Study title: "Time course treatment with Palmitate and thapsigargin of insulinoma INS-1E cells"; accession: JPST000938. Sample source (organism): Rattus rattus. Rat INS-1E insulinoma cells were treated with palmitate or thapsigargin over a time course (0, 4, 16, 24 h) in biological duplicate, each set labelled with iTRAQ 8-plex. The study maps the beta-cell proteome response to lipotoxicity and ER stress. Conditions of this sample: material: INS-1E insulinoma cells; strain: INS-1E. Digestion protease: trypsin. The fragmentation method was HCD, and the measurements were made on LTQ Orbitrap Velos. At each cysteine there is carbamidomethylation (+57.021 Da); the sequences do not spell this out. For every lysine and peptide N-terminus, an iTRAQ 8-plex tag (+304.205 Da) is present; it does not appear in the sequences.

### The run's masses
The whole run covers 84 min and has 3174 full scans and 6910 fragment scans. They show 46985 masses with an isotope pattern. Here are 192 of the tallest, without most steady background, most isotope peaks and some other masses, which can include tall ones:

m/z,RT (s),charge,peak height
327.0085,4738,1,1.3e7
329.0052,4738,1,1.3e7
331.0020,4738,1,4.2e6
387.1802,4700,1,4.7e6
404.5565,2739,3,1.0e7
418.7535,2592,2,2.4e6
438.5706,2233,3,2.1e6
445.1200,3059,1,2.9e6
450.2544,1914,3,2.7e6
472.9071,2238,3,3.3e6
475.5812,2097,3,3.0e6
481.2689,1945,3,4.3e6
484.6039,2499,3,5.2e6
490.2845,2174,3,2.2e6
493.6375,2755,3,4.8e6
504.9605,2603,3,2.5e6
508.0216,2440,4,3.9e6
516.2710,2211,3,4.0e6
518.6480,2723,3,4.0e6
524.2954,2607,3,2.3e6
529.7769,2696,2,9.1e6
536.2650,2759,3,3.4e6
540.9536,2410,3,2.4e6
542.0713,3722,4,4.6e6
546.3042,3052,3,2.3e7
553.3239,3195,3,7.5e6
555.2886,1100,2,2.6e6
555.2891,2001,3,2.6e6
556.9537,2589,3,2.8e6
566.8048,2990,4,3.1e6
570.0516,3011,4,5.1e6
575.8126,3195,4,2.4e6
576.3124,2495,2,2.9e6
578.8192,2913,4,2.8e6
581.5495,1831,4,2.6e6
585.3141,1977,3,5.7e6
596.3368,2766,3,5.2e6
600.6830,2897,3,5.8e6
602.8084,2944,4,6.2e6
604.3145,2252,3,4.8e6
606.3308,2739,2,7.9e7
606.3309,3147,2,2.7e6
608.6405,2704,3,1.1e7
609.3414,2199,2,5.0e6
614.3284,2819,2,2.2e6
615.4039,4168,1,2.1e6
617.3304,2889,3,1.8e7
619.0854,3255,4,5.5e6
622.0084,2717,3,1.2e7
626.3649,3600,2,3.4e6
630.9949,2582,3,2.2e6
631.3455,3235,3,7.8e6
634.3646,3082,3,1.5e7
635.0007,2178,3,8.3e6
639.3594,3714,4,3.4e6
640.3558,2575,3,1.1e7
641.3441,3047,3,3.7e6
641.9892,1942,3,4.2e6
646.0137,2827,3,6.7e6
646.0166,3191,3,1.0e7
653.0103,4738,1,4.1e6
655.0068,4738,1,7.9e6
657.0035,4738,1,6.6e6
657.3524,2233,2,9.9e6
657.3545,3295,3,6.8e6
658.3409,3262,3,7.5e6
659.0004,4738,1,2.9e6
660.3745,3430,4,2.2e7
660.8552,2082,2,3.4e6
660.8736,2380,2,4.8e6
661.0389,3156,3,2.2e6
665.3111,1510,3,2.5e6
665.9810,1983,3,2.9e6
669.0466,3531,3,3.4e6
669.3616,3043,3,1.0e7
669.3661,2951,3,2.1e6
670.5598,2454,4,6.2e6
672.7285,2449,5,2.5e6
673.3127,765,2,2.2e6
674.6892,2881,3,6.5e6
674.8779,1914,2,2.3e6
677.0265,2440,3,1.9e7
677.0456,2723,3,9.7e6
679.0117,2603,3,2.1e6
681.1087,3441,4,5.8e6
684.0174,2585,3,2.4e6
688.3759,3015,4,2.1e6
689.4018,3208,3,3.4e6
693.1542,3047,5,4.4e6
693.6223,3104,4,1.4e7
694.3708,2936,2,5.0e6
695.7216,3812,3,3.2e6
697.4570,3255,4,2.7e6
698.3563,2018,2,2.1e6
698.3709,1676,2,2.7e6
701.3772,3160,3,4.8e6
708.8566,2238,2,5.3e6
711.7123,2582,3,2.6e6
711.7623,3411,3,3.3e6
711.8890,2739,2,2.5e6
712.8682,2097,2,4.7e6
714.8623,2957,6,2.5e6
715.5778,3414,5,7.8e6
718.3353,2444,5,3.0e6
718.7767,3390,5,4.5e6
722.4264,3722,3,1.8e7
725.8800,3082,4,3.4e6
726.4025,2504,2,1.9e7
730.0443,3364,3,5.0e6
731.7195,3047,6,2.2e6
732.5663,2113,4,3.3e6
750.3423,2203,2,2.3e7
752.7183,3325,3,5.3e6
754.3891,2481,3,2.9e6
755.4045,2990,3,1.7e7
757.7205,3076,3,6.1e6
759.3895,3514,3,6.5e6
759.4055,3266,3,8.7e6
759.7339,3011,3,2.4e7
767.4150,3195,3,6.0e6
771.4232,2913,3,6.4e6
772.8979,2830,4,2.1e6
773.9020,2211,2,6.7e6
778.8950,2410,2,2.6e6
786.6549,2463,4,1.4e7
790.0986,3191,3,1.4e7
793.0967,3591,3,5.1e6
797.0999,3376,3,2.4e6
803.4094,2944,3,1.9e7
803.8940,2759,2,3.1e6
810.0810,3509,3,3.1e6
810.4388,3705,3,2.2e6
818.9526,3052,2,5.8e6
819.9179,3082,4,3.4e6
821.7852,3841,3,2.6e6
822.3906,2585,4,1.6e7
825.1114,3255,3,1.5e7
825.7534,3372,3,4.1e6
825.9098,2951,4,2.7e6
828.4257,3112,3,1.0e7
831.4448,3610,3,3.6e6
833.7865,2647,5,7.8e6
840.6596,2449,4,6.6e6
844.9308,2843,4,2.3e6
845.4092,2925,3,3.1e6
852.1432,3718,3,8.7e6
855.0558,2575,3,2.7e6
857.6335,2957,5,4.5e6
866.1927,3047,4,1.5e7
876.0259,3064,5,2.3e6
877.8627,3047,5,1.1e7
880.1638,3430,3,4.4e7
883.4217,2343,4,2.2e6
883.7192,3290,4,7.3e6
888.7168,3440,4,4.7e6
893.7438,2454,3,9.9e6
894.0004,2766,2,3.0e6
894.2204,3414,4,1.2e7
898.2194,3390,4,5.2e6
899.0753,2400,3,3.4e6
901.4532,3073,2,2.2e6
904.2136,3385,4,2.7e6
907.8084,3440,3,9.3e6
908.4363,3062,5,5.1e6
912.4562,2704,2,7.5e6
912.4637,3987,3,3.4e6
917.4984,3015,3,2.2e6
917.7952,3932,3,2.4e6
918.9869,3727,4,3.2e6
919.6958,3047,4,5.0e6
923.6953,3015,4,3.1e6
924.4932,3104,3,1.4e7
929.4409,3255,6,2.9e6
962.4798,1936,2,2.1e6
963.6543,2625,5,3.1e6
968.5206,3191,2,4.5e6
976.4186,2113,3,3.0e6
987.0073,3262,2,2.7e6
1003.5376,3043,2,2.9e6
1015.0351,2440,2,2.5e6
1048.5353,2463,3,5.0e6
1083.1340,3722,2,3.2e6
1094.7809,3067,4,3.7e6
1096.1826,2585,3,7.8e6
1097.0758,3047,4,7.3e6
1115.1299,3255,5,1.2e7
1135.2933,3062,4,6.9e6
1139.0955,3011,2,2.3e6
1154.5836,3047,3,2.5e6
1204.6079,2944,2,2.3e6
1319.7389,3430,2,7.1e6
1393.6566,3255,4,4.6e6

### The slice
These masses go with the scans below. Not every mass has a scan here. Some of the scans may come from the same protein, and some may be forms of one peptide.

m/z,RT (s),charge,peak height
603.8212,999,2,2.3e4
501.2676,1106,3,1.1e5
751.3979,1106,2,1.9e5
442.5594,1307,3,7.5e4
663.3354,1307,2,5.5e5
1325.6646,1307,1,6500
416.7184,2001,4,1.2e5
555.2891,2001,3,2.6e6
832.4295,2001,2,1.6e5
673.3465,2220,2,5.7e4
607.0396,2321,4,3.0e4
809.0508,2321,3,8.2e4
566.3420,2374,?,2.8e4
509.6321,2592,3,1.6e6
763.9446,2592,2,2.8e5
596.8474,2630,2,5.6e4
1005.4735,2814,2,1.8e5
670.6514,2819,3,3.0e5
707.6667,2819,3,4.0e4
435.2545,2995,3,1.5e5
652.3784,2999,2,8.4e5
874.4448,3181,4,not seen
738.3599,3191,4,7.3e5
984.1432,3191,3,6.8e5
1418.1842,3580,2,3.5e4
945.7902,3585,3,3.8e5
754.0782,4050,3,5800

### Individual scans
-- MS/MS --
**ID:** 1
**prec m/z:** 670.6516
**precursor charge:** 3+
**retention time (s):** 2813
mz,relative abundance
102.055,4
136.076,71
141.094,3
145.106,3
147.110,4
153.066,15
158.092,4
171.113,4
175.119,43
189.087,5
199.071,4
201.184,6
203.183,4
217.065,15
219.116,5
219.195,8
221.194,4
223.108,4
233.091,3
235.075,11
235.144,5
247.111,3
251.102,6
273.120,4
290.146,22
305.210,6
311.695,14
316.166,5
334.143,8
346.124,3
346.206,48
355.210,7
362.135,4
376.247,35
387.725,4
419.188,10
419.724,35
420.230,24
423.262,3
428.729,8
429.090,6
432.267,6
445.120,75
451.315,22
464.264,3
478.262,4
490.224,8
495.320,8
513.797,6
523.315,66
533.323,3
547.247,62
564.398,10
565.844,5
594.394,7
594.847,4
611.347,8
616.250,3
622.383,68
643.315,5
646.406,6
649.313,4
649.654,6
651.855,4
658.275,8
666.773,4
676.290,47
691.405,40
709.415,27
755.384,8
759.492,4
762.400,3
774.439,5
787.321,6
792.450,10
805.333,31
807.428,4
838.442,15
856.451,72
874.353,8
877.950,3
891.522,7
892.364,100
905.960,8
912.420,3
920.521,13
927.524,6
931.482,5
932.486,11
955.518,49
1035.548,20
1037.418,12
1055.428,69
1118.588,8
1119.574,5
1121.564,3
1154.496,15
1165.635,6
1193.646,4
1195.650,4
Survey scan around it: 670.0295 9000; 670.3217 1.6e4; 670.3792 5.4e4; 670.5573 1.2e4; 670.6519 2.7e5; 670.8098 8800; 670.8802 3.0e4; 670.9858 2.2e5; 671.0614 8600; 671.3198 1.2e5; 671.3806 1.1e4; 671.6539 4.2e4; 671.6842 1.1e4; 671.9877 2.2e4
Annotation: immonium E = 102.055, immonium Y = 136.076, y1-17 = 158.092, y1 = 175.119, int(SM[Oxidation]-18) = 217.065, int(M[Oxidation]V-28) = 219.116, int(YS-28) = 223.108, int(YS-18) = 233.091, int(SM[Oxidation]) = 235.075, int(M[Oxidation]V) = 247.111, int(YS) = 251.102, y2-17 = 273.120, y2 = 290.146, whole tag = 305.210, int(VSM[Oxidation]) = 334.143, int(SEE) = 346.124, b1 = 376.247, y3 = 419.188, y4 = 490.224, a2 = 495.320, b2 = 523.315, y5 = 547.247, a3 = 594.394, b3 = 622.383, precursor-64(3+) = 649.313, precursor-64(3+) iso1 = 649.654, y6-18 = 658.275, y6 = 676.290, b4-18 = 691.405, b4 = 709.415, y7-18 = 787.321, b5-64 = 792.450, y7 = 805.333, b5-18 = 838.442, b5 = 856.451, y8-18 = 874.353, b6-64 = 891.522, y8 = 892.364, a6 = 927.524, b6 = 955.518, y9-18 = 1037.418, y9 = 1055.428, b7 = 1118.588, b7 iso1 = 1119.574, y10 = 1154.496
Proposed peptide: AFVSM[Oxidation]VYSEEGAEDR [0.99]
From: Structural maintenance of chromosomes protein 1A (Smc1a, Q9Z1M9, Rattus norvegicus)

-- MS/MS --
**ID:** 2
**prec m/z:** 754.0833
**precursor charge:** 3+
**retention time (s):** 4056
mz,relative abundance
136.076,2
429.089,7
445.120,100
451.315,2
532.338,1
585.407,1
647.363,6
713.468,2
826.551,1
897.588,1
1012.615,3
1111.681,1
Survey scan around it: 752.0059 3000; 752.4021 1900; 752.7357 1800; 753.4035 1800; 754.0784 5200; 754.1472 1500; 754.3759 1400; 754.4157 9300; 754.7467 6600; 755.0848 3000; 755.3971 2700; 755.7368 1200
Annotation: b2 = 532.338, y5 = 585.407, b3 = 647.363, y6 = 713.468, y7 = 826.551, y8 = 897.588, y9 = 1012.615, y10 = 1111.681
Proposed peptide: NLDPCSSAVDALQALLLR [0.90]
From: Maestro heat-like repeat family member 1 (Mroh1, A0A0G2JV05, Rattus norvegicus)

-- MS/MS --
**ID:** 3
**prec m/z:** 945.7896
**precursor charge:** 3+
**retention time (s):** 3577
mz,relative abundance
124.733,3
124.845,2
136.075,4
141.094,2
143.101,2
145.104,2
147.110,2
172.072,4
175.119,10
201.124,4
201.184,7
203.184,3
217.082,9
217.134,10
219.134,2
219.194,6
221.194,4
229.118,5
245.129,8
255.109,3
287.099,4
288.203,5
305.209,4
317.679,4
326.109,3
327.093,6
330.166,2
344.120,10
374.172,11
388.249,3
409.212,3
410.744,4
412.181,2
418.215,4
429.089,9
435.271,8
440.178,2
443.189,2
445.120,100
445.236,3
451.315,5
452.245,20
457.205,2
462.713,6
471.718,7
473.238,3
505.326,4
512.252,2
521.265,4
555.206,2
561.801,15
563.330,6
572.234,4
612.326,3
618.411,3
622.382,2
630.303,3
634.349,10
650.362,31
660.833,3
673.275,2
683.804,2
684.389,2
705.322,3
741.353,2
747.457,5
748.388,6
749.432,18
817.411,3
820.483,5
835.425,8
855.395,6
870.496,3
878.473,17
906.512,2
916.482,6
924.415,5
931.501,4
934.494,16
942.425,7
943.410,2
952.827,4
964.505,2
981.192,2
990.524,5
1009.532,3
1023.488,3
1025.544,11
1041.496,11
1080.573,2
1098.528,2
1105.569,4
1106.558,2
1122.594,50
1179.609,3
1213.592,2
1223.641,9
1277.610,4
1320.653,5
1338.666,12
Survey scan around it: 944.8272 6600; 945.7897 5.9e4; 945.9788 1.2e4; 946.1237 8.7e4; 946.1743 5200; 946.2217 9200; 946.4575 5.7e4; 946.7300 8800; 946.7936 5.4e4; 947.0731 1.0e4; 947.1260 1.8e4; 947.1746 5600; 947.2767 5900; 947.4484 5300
Annotation: y1 = 175.119, int(NGD) = 287.099, y2 = 288.203, whole tag = 305.209, int(IDT) = 330.166, int(GNGD) = 344.120, int(PFE) = 374.172, y3 = 435.271, int(PFEV) = 473.238, y9(2+) = 561.801, y4 = 563.330, y10(2+) = 612.326, y5 = 650.362, y11-18(2+) = 660.833, b3 = 741.353, y6 = 749.432, b4 = 855.395, y7 = 878.473, b5-18 = 924.415, b5 = 942.425, b6-18 = 1023.488, y8 = 1025.544, b6 = 1041.496, b7 = 1098.528, y9-17 = 1105.569, y9-17 iso1 = 1106.558, y9 = 1122.594, y10 = 1223.641, y11-18 = 1320.653, y11 = 1338.666
Proposed peptide: M[Dioxidation]CINSVGNGDIDTPFEVSQFLR [0.85]
From: Translin-associated protein X (Tsnax, Q9JHB5, Rattus norvegicus)

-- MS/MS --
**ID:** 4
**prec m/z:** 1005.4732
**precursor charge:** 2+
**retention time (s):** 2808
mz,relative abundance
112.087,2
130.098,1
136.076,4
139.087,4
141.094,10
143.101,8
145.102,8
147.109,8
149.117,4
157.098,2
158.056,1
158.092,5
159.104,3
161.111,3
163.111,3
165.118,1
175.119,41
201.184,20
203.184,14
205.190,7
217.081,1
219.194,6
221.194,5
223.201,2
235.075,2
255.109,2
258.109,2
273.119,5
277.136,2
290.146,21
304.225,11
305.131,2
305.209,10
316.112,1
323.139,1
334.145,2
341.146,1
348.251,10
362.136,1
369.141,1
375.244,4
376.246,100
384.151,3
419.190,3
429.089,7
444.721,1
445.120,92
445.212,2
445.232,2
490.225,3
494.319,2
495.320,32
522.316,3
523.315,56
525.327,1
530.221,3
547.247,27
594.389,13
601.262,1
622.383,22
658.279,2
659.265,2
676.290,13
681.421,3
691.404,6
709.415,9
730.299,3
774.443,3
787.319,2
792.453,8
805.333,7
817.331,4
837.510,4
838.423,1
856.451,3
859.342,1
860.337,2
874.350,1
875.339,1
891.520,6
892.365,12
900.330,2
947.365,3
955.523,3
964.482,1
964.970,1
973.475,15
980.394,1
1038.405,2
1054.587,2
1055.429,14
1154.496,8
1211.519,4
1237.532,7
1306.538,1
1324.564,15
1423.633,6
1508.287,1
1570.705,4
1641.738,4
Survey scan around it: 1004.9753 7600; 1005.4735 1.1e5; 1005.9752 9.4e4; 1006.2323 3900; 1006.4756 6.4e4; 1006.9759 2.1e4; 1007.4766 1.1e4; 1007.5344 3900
The same neutral mass as scan 1, in a different charge state and at about the same time. The peaks in common include that scan's y3, y4, y5, y6, y7, y8, y9 and y10.
Annotation: immonium R-17 = 112.087, immonium Y = 136.076, y1-17 = 158.092, y1 = 175.119, int(SE) = 217.081, int(SM[Oxidation]) = 235.075, int(EGA) = 258.109, y2-17 = 273.119, y2 = 290.146, whole tag = 305.209, int(EEG) = 316.112, int(VSM[Oxidation]) = 334.145, a1 = 348.251, b1 = 376.246, y3 = 419.190, y4 = 490.225, a2 = 495.320, b2 = 523.315, y5-17 = 530.221, y5 = 547.247, a3 = 594.389, b3 = 622.383, y6-18 = 658.279, y6-17 = 659.265, y6 = 676.290, a4 = 681.421, b4-18 = 691.404, b4 = 709.415, y7-18 = 787.319, b5-64 = 792.453, y7 = 805.333, b5 = 856.451, y8-18 = 874.350, y8-17 = 875.339, b6-64 = 891.520, y8 = 892.365, b6 = 955.523, precursor-64(2+) = 973.475, y9-17 = 1038.405, b7-64 = 1054.587, y9 = 1055.429, y10 = 1154.496, y11-64 = 1237.532, y12-64 = 1324.564, y13-64 = 1423.633, y14-64 = 1570.705
Proposed peptide: AFVSM[Oxidation]VYSEEGAEDR [0.99]
From: Structural maintenance of chromosomes protein 1A (Smc1a, Q9Z1M9, Rattus norvegicus)

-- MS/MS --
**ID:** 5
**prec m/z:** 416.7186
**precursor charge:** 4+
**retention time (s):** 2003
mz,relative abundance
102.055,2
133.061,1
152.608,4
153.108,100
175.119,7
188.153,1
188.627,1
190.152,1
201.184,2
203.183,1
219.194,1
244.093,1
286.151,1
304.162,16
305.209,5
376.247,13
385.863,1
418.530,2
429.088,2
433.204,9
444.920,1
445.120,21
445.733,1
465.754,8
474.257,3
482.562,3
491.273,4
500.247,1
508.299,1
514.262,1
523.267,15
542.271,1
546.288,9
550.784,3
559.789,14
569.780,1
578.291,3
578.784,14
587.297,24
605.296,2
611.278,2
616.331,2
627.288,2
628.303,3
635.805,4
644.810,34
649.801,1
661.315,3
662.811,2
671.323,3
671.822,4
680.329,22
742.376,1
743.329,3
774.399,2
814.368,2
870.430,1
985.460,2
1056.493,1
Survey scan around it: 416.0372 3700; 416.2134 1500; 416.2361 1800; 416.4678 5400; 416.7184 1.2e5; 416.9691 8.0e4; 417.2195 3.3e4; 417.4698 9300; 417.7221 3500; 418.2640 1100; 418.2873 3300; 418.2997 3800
Annotation: immonium E = 102.055, y1 = 175.119, int(DQ) = 244.093, y2-18 = 286.151, y2 = 304.162, whole tag = 305.209, b1 = 376.247, y3 = 433.204, b5(2+) = 445.733, y7(2+) = 465.754, b2 = 491.273, int(DRLD) = 500.247, y8-18(2+) = 514.262, y8(2+) = 523.267, y4 = 546.288, b7-18(2+) = 550.784, b7(2+) = 559.789, y9-18(2+) = 578.291, y9-17(2+) = 578.784, y9(2+) = 587.297, b8(2+) = 616.331, y10-18(2+) = 635.805, y10(2+) = 644.810, y5 = 661.315, y6 = 774.399
Proposed peptide: ADQDRLDLEER [0.99]
From: Structural maintenance of chromosomes protein 1A (Smc1a, Q9Z1M9, Rattus norvegicus)

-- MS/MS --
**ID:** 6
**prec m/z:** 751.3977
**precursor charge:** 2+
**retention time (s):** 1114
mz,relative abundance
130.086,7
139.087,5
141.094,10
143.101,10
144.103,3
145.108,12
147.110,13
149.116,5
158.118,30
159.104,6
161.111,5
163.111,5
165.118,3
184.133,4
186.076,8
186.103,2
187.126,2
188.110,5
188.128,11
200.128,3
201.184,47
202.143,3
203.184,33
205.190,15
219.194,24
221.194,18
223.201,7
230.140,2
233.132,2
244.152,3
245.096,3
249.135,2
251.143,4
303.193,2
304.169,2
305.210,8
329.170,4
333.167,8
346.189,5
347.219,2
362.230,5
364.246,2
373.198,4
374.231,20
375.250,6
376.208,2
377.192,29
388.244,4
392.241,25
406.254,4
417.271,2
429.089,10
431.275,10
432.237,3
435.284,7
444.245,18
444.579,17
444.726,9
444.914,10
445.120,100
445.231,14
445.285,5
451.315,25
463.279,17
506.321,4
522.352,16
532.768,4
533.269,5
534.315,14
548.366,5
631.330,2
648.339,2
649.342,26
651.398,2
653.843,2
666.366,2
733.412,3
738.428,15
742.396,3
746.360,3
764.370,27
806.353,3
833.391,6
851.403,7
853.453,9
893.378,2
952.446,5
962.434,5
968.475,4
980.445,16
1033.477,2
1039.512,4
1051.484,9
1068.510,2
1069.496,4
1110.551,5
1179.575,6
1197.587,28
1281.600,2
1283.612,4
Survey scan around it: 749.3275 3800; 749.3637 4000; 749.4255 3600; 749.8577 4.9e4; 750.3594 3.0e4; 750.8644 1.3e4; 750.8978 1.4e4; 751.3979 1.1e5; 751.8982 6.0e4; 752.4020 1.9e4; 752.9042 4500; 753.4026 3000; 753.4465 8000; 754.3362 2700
Annotation: whole tag = 305.210, a1 = 364.246, b1 = 392.241, a2 = 435.284, y1 = 451.315, b2 = 463.279, a3 = 506.321, y2 = 522.352, b3 = 534.315, b4-18 = 631.330, b4 = 649.342, y3 = 651.398, y4 = 738.428, precursor-18(2+) = 742.396, b5-18 = 746.360, b5 = 764.370, b6-18 = 833.391, b6 = 851.403, y5 = 853.453, a7 = 952.446, b7-18 = 962.434, y6 = 968.475, b7 = 980.445, b8-18 = 1033.477, y7 = 1039.512, b8 = 1051.484, y8 = 1110.551
Proposed peptide: SAADDSEAK [0.99]
From: Nucleoprotein TPR (Tpr, F1MA98, Rattus norvegicus)

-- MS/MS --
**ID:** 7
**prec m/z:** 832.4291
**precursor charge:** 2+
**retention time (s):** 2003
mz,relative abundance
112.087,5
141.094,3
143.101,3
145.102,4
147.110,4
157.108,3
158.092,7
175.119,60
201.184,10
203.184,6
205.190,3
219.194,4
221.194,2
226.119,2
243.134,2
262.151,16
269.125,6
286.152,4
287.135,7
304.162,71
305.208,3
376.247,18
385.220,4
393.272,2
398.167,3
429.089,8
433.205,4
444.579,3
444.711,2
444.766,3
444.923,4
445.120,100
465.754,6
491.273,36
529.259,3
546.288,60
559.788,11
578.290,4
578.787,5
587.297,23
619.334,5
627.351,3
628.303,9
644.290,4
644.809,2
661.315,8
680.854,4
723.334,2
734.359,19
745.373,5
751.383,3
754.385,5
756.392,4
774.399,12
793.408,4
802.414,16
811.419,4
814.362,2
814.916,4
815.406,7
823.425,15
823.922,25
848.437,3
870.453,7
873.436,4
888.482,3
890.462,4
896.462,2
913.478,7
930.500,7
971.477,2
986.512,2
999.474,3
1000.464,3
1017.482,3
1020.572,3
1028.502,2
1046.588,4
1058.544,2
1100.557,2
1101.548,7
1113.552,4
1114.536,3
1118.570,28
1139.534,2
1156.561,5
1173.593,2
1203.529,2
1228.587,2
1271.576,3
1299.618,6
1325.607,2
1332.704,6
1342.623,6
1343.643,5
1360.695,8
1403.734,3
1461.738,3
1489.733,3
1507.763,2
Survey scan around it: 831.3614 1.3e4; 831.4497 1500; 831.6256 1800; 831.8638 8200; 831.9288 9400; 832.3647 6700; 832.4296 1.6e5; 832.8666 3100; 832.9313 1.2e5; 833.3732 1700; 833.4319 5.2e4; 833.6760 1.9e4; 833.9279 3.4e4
Same neutral mass as scan 5, in a different charge state and at about the same time. The peaks in common include that scan's y2, y3, y4, y5, y6, y7(2+), y9(2+) and y10(2+).
Annotation: immonium R-17 = 112.087, y1-18 = 157.108, y1-17 = 158.092, y1 = 175.119, int(LE) = 243.134, y2-18 = 286.152, y2-17 = 287.135, y2 = 304.162, whole tag = 305.208, b1 = 376.247, int(DRL) = 385.220, y3 = 433.205, y7(2+) = 465.754, b2 = 491.273, y4-17 = 529.259, y4 = 546.288, b7(2+) = 559.788, y9-18(2+) = 578.290, y9-17(2+) = 578.787, y9(2+) = 587.297, b3 = 619.334, y5-17 = 644.290, y10(2+) = 644.809, y5 = 661.315, b9(2+) = 680.854, b4 = 734.359, b10(2+) = 745.373, y6-18 = 756.392, y6 = 774.399, precursor-18(2+) = 823.425, precursor-17(2+) = 823.922, b5-17 = 873.436, b5 = 890.462, y7-17 = 913.478, y7 = 930.500, b6-17 = 986.512, y8-17 = 1028.502, b7-18 = 1100.557, b7-17 = 1101.548, b7 = 1118.570, y9-17 = 1156.561, y9 = 1173.593, y10-17 = 1271.576, a9 = 1332.704, b9 = 1360.695, a10 = 1461.738, b10 = 1489.733
Proposed peptide: ADQDRLDLEER [0.99]
From: Structural maintenance of chromosomes protein 1A (Smc1a, Q9Z1M9, Rattus norvegicus)

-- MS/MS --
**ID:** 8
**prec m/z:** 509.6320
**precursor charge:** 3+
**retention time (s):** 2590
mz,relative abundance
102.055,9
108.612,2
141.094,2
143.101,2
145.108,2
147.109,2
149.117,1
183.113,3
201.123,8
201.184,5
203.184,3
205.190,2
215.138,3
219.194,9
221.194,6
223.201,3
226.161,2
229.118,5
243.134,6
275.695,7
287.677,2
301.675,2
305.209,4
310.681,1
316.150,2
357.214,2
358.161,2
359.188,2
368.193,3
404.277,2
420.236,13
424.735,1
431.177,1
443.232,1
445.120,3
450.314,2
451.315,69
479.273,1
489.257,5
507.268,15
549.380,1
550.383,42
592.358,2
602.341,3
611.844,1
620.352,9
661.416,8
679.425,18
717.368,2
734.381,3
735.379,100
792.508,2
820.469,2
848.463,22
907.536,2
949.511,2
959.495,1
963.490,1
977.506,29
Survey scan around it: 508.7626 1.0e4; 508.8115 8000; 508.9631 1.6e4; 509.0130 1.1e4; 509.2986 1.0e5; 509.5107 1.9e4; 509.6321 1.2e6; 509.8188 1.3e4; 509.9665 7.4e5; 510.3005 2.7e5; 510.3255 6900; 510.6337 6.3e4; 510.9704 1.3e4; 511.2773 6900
Annotation: immonium E = 102.055, int(SL-18) = 183.113, int(SL) = 201.123, int(IE-28) = 215.138, y1(2+) = 226.161, int(LD) = 229.118, int(IE) = 243.134, y2(2+) = 275.695, whole tag = 305.209, int(SLD) = 316.150, int(DIE) = 358.161, b1 = 420.236, y1 = 451.315, a2 = 479.273, b2-18 = 489.257, b2 = 507.268, y2 = 550.383, a3 = 592.358, b3-18 = 602.341, b3 = 620.352, y3-18 = 661.416, y3 = 679.425, b4-18 = 717.368, b4 = 735.379, y4 = 792.508, a5 = 820.469, b5 = 848.463, y5 = 907.536, a6 = 949.511, b6-18 = 959.495, b6 = 977.506
Proposed peptide: DSLDIEVK [0.99]
From: Endophilin-A2 (Sh3gl1, O35964, Rattus norvegicus)

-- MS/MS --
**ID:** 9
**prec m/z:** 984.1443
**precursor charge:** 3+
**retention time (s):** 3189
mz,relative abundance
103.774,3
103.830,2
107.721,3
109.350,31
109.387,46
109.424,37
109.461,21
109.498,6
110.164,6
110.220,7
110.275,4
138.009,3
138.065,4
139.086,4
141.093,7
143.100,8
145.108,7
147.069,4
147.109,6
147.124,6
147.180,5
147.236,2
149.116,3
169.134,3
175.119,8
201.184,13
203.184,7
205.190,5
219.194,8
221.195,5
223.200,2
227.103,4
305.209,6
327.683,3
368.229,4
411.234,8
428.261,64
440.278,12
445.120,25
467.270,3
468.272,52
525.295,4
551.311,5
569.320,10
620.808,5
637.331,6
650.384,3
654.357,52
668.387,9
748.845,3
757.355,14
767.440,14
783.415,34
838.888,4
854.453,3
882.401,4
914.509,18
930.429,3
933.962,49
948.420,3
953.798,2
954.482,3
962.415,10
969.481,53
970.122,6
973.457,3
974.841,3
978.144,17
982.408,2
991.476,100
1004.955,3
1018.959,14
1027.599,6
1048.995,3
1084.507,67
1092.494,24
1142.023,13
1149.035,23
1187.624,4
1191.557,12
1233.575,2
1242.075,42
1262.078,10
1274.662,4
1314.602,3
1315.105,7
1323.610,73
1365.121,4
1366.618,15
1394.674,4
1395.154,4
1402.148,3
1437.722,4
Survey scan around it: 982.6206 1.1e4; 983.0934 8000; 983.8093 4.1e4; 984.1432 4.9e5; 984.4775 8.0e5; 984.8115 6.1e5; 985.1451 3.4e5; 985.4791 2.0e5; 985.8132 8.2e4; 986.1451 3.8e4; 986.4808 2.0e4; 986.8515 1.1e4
Annotation: y1 = 175.119, int(PE) = 227.103, whole tag = 305.209, y6(2+) = 327.683, y4-17 = 411.234, y4 = 428.261, a1 = 440.278, b1 = 468.272, b2-18 = 551.311, b2 = 569.320, b8(2+) = 620.808, y6-17 = 637.331, b3-18 = 650.384, y6 = 654.357, b3 = 668.387, b11-17(2+) = 748.845, b11(2+) = 757.355, y7 = 767.440, b4 = 783.415, b12(2+) = 838.888, b5 = 854.453, b13(2+) = 882.401, y8 = 914.509, y16(2+) = 933.962, b14(2+) = 962.415, b6 = 969.481, precursor-18(3+) = 978.144, y17(2+) = 991.476, b15(2+) = 1018.959, y9 = 1027.599, y18(2+) = 1048.995, b7 = 1084.507, b16(2+) = 1092.494, y20(2+) = 1142.023, b17(2+) = 1149.035, y10 = 1187.624, y21(2+) = 1191.557, y22-17(2+) = 1233.575, y22(2+) = 1242.075, b19(2+) = 1262.078, y11 = 1274.662, y12 = 1437.722
Proposed peptide: YTVDADDRSGEYSCIFLPEPVGR [0.99]
From: Basigin (Bsg, P26453, Rattus norvegicus)

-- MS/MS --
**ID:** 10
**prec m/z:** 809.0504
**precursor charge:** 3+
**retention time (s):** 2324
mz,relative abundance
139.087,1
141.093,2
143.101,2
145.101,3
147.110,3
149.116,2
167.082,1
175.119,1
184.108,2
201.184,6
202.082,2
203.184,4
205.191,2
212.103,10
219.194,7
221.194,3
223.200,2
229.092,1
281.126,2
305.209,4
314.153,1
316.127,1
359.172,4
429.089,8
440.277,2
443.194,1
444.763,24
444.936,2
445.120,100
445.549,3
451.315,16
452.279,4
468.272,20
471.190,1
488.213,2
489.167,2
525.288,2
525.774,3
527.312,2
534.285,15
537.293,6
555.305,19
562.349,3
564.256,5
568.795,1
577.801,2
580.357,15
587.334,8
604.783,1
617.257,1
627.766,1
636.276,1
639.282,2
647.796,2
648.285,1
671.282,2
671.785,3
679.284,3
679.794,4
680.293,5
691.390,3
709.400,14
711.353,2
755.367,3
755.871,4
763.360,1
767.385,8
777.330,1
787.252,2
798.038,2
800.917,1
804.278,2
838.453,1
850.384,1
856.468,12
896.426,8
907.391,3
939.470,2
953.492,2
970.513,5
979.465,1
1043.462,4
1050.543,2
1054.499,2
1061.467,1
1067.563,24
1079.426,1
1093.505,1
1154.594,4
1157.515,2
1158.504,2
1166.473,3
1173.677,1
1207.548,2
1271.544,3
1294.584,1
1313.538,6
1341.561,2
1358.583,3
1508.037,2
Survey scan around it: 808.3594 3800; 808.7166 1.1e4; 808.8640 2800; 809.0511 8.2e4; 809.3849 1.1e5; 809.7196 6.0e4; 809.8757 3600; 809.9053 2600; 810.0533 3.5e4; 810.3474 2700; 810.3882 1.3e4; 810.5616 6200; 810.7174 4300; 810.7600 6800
Annotation: int(PN-28) = 184.108, int(NS) = 202.082, int(PN) = 212.103, int(NN) = 229.092, whole tag = 305.209, int(NNS) = 316.127, int(PNF) = 359.172, a1 = 440.277, y1 = 451.315, b1 = 468.272, int(PNFE) = 488.213, int(PDEM[Oxidation]) = 489.167, y6-17(2+) = 525.774, a2 = 527.312, y6(2+) = 534.285, b2-18 = 537.293, b2 = 555.305, y2-18 = 562.349, y7-18(2+) = 568.795, y7(2+) = 577.801, y2 = 580.357, int(PNFEE) = 617.257, y3-18 = 691.390, y3 = 709.400, b4 = 767.385, y4-18 = 838.453, y4 = 856.468, b5 = 896.426, y5-17 = 953.492, y5 = 970.513, b6-64 = 979.465, b6 = 1043.462, y6-17 = 1050.543, y6 = 1067.563, b7-64 = 1093.505, y7 = 1154.594, b8-64 = 1207.548, b8 = 1271.544, b9-64 = 1294.584, b9-17 = 1341.561, b9 = 1358.583
Proposed peptide: YSPDEM[Oxidation]NNSPNFEEK [0.99]
From: Gse1 coiled-coil protein (Gse1, A0A8I6AG34, Rattus norvegicus)

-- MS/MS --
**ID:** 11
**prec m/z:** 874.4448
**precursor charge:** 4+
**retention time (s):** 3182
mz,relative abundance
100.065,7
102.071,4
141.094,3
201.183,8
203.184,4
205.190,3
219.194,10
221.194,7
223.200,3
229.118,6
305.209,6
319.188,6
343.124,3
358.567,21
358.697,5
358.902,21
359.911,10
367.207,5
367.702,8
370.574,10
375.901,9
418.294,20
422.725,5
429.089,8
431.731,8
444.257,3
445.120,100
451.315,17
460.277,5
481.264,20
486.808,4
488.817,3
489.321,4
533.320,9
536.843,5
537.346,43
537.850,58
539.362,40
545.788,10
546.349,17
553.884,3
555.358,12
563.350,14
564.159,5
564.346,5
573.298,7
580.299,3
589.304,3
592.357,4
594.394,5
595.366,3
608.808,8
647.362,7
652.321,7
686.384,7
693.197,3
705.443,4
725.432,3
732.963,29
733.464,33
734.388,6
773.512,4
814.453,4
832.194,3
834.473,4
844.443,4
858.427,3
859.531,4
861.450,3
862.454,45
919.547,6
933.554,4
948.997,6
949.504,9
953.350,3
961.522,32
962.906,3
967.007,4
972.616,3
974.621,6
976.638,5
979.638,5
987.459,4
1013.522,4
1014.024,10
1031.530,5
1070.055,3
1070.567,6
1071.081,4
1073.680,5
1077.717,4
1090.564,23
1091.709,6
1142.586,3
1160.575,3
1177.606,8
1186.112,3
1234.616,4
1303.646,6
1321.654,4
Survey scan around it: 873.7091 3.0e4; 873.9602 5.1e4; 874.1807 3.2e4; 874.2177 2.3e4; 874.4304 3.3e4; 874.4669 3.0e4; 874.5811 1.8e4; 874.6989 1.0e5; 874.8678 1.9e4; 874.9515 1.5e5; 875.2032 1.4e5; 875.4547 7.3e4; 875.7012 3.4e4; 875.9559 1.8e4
Annotation: none made
Proposed peptide: no peptide assigned

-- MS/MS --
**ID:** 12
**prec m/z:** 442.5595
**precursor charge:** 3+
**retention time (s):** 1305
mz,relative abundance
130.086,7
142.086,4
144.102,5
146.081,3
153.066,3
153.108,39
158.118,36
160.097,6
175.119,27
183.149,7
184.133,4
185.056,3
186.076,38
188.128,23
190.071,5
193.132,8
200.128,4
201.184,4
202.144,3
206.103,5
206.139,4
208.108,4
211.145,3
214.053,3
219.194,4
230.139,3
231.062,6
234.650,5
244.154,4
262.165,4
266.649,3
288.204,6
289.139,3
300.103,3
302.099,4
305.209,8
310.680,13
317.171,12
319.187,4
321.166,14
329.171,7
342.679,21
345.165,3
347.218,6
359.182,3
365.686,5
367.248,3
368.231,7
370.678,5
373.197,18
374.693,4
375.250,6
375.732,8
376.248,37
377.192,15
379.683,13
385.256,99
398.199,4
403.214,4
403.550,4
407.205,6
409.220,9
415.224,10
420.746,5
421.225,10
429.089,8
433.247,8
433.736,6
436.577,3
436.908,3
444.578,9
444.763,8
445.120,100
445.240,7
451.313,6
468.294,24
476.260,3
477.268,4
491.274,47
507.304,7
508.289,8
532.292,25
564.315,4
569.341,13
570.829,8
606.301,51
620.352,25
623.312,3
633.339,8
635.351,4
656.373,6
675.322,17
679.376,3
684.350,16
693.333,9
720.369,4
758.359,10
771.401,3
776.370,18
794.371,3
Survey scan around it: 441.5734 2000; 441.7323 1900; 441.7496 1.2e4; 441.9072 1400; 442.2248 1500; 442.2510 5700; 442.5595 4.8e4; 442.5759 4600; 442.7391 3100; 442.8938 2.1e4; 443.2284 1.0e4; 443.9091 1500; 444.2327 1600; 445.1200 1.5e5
Annotation: y1 = 175.119, y3(2+) = 193.132, y4-64(2+) = 234.650, y4(2+) = 266.649, y2 = 288.204, whole tag = 305.209, y5(2+) = 317.171, y3-18 = 367.248, y3-17 = 368.231, b1 = 376.248, y3 = 385.256, precursor-64(3+) = 421.225, y4-64 = 468.294, b2 = 491.274, y4 = 532.292, y5-64 = 569.341, b3 = 606.301, y5 = 633.339, y6-64 = 656.373, b4-18 = 675.322, b4 = 693.333, y6 = 720.369, y7-64 = 771.401, b5-18 = 776.370, b5 = 794.371
Proposed peptide: ADDSTM[Oxidation]PIR [0.99]
From: Heterochromatin protein 1-binding protein 3 (Hp1bp3, Q6P747, Rattus norvegicus)

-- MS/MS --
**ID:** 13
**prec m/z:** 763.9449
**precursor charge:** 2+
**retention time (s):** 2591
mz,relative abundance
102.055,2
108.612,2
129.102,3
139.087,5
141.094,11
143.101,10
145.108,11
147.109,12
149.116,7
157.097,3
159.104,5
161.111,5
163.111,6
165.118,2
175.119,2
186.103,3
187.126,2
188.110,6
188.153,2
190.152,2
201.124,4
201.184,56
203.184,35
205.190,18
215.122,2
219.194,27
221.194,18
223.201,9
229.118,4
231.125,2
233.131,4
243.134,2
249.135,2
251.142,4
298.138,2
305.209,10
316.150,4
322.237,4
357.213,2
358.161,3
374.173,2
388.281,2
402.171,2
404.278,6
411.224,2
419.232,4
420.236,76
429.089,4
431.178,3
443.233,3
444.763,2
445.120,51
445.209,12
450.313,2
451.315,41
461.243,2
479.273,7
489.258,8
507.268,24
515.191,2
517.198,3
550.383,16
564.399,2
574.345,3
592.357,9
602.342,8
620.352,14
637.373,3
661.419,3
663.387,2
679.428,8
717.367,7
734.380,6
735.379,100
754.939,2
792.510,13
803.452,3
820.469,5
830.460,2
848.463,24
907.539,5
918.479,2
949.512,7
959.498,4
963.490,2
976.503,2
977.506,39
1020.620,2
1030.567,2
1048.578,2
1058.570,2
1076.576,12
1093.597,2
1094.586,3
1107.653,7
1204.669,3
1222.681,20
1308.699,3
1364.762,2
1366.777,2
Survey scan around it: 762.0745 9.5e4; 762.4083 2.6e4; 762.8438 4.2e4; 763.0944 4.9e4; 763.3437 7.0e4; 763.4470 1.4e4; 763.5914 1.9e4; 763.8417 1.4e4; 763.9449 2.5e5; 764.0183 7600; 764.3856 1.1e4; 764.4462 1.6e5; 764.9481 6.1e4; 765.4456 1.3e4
The same neutral mass as scan 8, in a different charge state and at about the same time. The peaks in common include scan 8's b4, b5, b6, y1, y2, y3, y4 and y5.
Annotation: immonium E = 102.055, int(SL) = 201.124, int(LD) = 229.118, int(IE) = 243.134, int(SLD-18) = 298.138, whole tag = 305.209, int(SLD) = 316.150, int(DIE) = 358.161, b1 = 420.236, y1 = 451.315, a2 = 479.273, b2-18 = 489.258, b2 = 507.268, y2 = 550.383, a3 = 592.357, b3-18 = 602.342, b3 = 620.352, y3-18 = 661.419, y3 = 679.428, b4-18 = 717.367, b4 = 735.379, precursor-18(2+) = 754.939, y4 = 792.510, a5 = 820.469, b5-18 = 830.460, b5 = 848.463, y5 = 907.539, a6 = 949.512, b6-18 = 959.498, b6 = 977.506, y6 = 1020.620, a7 = 1048.578, b7-18 = 1058.570, b7 = 1076.576, y7 = 1107.653
Proposed peptide: DSLDIEVK [0.99]
From: Endophilin-A2 (Sh3gl1, O35964, Rattus norvegicus)

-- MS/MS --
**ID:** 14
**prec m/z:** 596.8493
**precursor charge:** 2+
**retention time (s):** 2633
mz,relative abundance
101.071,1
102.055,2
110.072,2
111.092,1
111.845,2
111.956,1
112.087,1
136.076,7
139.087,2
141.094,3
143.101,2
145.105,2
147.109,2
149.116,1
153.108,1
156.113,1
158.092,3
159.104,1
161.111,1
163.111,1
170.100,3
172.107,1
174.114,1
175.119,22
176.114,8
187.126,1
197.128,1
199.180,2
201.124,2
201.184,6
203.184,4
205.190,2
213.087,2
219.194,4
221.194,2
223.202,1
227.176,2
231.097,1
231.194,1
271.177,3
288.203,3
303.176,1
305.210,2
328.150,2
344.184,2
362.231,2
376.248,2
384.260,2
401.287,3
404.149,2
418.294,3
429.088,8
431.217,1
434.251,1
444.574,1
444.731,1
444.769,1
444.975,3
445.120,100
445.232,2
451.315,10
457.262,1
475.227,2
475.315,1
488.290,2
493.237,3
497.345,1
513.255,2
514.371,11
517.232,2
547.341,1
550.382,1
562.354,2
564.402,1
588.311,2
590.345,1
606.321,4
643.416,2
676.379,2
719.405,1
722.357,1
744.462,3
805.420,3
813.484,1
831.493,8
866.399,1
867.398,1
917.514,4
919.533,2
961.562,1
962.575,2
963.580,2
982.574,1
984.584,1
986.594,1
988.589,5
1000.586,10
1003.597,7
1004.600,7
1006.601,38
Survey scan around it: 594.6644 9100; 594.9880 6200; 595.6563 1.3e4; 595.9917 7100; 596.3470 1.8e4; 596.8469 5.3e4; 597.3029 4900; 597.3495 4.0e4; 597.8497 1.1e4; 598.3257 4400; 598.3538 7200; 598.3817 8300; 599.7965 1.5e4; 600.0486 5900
Annotation: none made
Proposed peptide: no confident match

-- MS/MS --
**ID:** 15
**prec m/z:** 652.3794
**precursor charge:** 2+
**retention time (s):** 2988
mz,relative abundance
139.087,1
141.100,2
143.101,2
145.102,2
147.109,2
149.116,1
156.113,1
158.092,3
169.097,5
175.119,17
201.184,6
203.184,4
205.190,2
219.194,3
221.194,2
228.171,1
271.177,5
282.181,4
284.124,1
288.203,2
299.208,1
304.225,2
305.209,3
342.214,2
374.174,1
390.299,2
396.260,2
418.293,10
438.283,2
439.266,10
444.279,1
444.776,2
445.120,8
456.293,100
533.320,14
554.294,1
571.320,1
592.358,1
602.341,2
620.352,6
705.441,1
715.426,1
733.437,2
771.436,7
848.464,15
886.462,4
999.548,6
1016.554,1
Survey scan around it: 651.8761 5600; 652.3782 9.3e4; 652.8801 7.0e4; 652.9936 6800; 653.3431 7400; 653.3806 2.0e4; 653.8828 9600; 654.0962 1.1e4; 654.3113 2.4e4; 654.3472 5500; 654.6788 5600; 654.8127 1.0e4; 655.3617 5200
Annotation: int(PA-28) = 141.100, y1-17 = 158.092, int(PA) = 169.097, y1 = 175.119, y2-17 = 271.177, int(PAL) = 282.181, int(DPA) = 284.124, y2 = 288.203, whole tag = 305.209, y3-17 = 342.214, a1 = 390.299, b1 = 418.293, y4-18 = 438.283, y4-17 = 439.266, y4 = 456.293, b2 = 533.320, y5-17 = 554.294, y5 = 571.320, a3 = 592.358, b3-18 = 602.341, b3 = 620.352, a4 = 705.441, b4-18 = 715.426, b4 = 733.437, y7 = 771.436, b5 = 848.464, y8 = 886.462, b7 = 1016.554
Proposed peptide: LDSIDPALR [0.99]
From: ATPase family AAA domain-containing protein 2 (Atad2, A0A8I5ZNS1, Rattus norvegicus)

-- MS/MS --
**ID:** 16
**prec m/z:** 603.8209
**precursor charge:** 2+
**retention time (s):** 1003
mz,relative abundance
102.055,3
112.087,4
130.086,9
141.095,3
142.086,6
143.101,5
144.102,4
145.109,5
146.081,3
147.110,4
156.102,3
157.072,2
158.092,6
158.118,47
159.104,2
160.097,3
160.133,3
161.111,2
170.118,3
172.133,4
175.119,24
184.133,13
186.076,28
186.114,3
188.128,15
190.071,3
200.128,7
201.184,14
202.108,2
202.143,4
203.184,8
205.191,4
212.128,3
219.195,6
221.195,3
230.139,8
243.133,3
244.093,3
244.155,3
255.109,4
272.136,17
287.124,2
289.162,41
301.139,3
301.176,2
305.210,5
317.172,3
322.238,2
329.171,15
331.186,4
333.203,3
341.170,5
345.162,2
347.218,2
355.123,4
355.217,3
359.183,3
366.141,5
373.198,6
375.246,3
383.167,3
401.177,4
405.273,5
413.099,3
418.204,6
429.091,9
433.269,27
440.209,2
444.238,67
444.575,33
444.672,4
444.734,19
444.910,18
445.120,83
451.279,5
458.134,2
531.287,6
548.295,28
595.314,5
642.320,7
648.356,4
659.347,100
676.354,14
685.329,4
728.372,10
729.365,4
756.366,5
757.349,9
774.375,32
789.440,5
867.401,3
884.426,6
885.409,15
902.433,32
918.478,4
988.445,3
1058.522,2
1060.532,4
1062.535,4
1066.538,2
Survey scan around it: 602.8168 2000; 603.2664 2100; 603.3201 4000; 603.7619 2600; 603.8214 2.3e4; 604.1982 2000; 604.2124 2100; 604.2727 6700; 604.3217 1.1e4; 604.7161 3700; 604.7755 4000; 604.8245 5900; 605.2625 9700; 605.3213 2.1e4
Annotation: immonium E = 102.055, immonium R-17 = 112.087, y1-17 = 158.092, y1 = 175.119, int(DGA) = 244.093, y2-17 = 272.136, y2 = 289.162, whole tag = 305.210, y3-17 = 401.177, a1 = 405.273, y3 = 418.204, b1 = 433.269, y4 = 531.287, b2 = 548.295, precursor-17(2+) = 595.314, y6-17 = 642.320, a4 = 648.356, y6 = 659.347, b4 = 676.354, y7-18 = 756.366, y7-17 = 757.349, y7 = 774.375, b5 = 789.440, b6 = 918.478
Proposed peptide: QDGAIENR [0.99]
From: Plasma membrane calcium-transporting ATPase 1 (Atp2b1, P11505, Rattus norvegicus)

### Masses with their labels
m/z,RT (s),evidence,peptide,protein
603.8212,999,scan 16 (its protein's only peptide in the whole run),QDGAIENR,Atp2b1 (rests on one peptide)
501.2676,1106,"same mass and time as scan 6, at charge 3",SAADDSEAK,Tpr
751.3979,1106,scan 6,SAADDSEAK,Tpr
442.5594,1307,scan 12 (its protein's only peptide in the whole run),ADDSTM[Oxidation]PIR,Hp1bp3 (rests on one peptide)
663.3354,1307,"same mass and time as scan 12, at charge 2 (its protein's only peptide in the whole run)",ADDSTM[Oxidation]PIR,Hp1bp3 (rests on one peptide)
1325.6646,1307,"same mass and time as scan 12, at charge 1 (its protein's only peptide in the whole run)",ADDSTM[Oxidation]PIR,Hp1bp3 (rests on one peptide)
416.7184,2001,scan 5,ADQDRLDLEER,Smc1a
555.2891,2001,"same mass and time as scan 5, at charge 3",ADQDRLDLEER,Smc1a
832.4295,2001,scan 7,ADQDRLDLEER,Smc1a
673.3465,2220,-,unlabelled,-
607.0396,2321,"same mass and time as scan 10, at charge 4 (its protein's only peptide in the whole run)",YSPDEM[Oxidation]NNSPNFEEK,Gse1 (rests on one peptide)
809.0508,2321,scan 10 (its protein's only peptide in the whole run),YSPDEM[Oxidation]NNSPNFEEK,Gse1 (rests on one peptide)
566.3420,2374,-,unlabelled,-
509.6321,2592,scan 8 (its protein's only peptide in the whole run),DSLDIEVK,Sh3gl1 (rests on one peptide)
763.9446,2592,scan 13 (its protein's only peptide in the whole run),DSLDIEVK,Sh3gl1 (rests on one peptide)
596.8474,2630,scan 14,unlabelled,-
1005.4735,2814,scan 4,AFVSM[Oxidation]VYSEEGAEDR,Smc1a
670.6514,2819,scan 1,AFVSM[Oxidation]VYSEEGAEDR,Smc1a
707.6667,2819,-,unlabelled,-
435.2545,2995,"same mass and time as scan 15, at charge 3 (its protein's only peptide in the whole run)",LDSIDPALR,Atad2 (rests on one peptide)
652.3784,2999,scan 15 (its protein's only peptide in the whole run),LDSIDPALR,Atad2 (rests on one peptide)
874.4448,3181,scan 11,unlabelled,-
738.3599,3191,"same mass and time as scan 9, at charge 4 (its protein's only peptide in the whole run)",YTVDADDRSGEYSCIFLPEPVGR,Bsg (rests on one peptide)
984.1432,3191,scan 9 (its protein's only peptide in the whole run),YTVDADDRSGEYSCIFLPEPVGR,Bsg (rests on one peptide)
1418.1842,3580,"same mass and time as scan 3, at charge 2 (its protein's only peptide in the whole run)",M[Dioxidation]CINSVGNGDIDTPFEVSQFLR,Tsnax (rests on one peptide)
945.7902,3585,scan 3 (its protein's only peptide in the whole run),M[Dioxidation]CINSVGNGDIDTPFEVSQFLR,Tsnax (rests on one peptide)
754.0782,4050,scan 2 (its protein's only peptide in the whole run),NLDPCSSAVDALQALLLR,Mroh1 (rests on one peptide)

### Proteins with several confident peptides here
- Scans 1, 4, 5 and 7: 2 peptides of Structural maintenance of chromosomes protein 1A (Smc1a, Q9Z1M9, Rattus norvegicus). These scans cover residues 78-92 and 402-412 of its 1233 residues.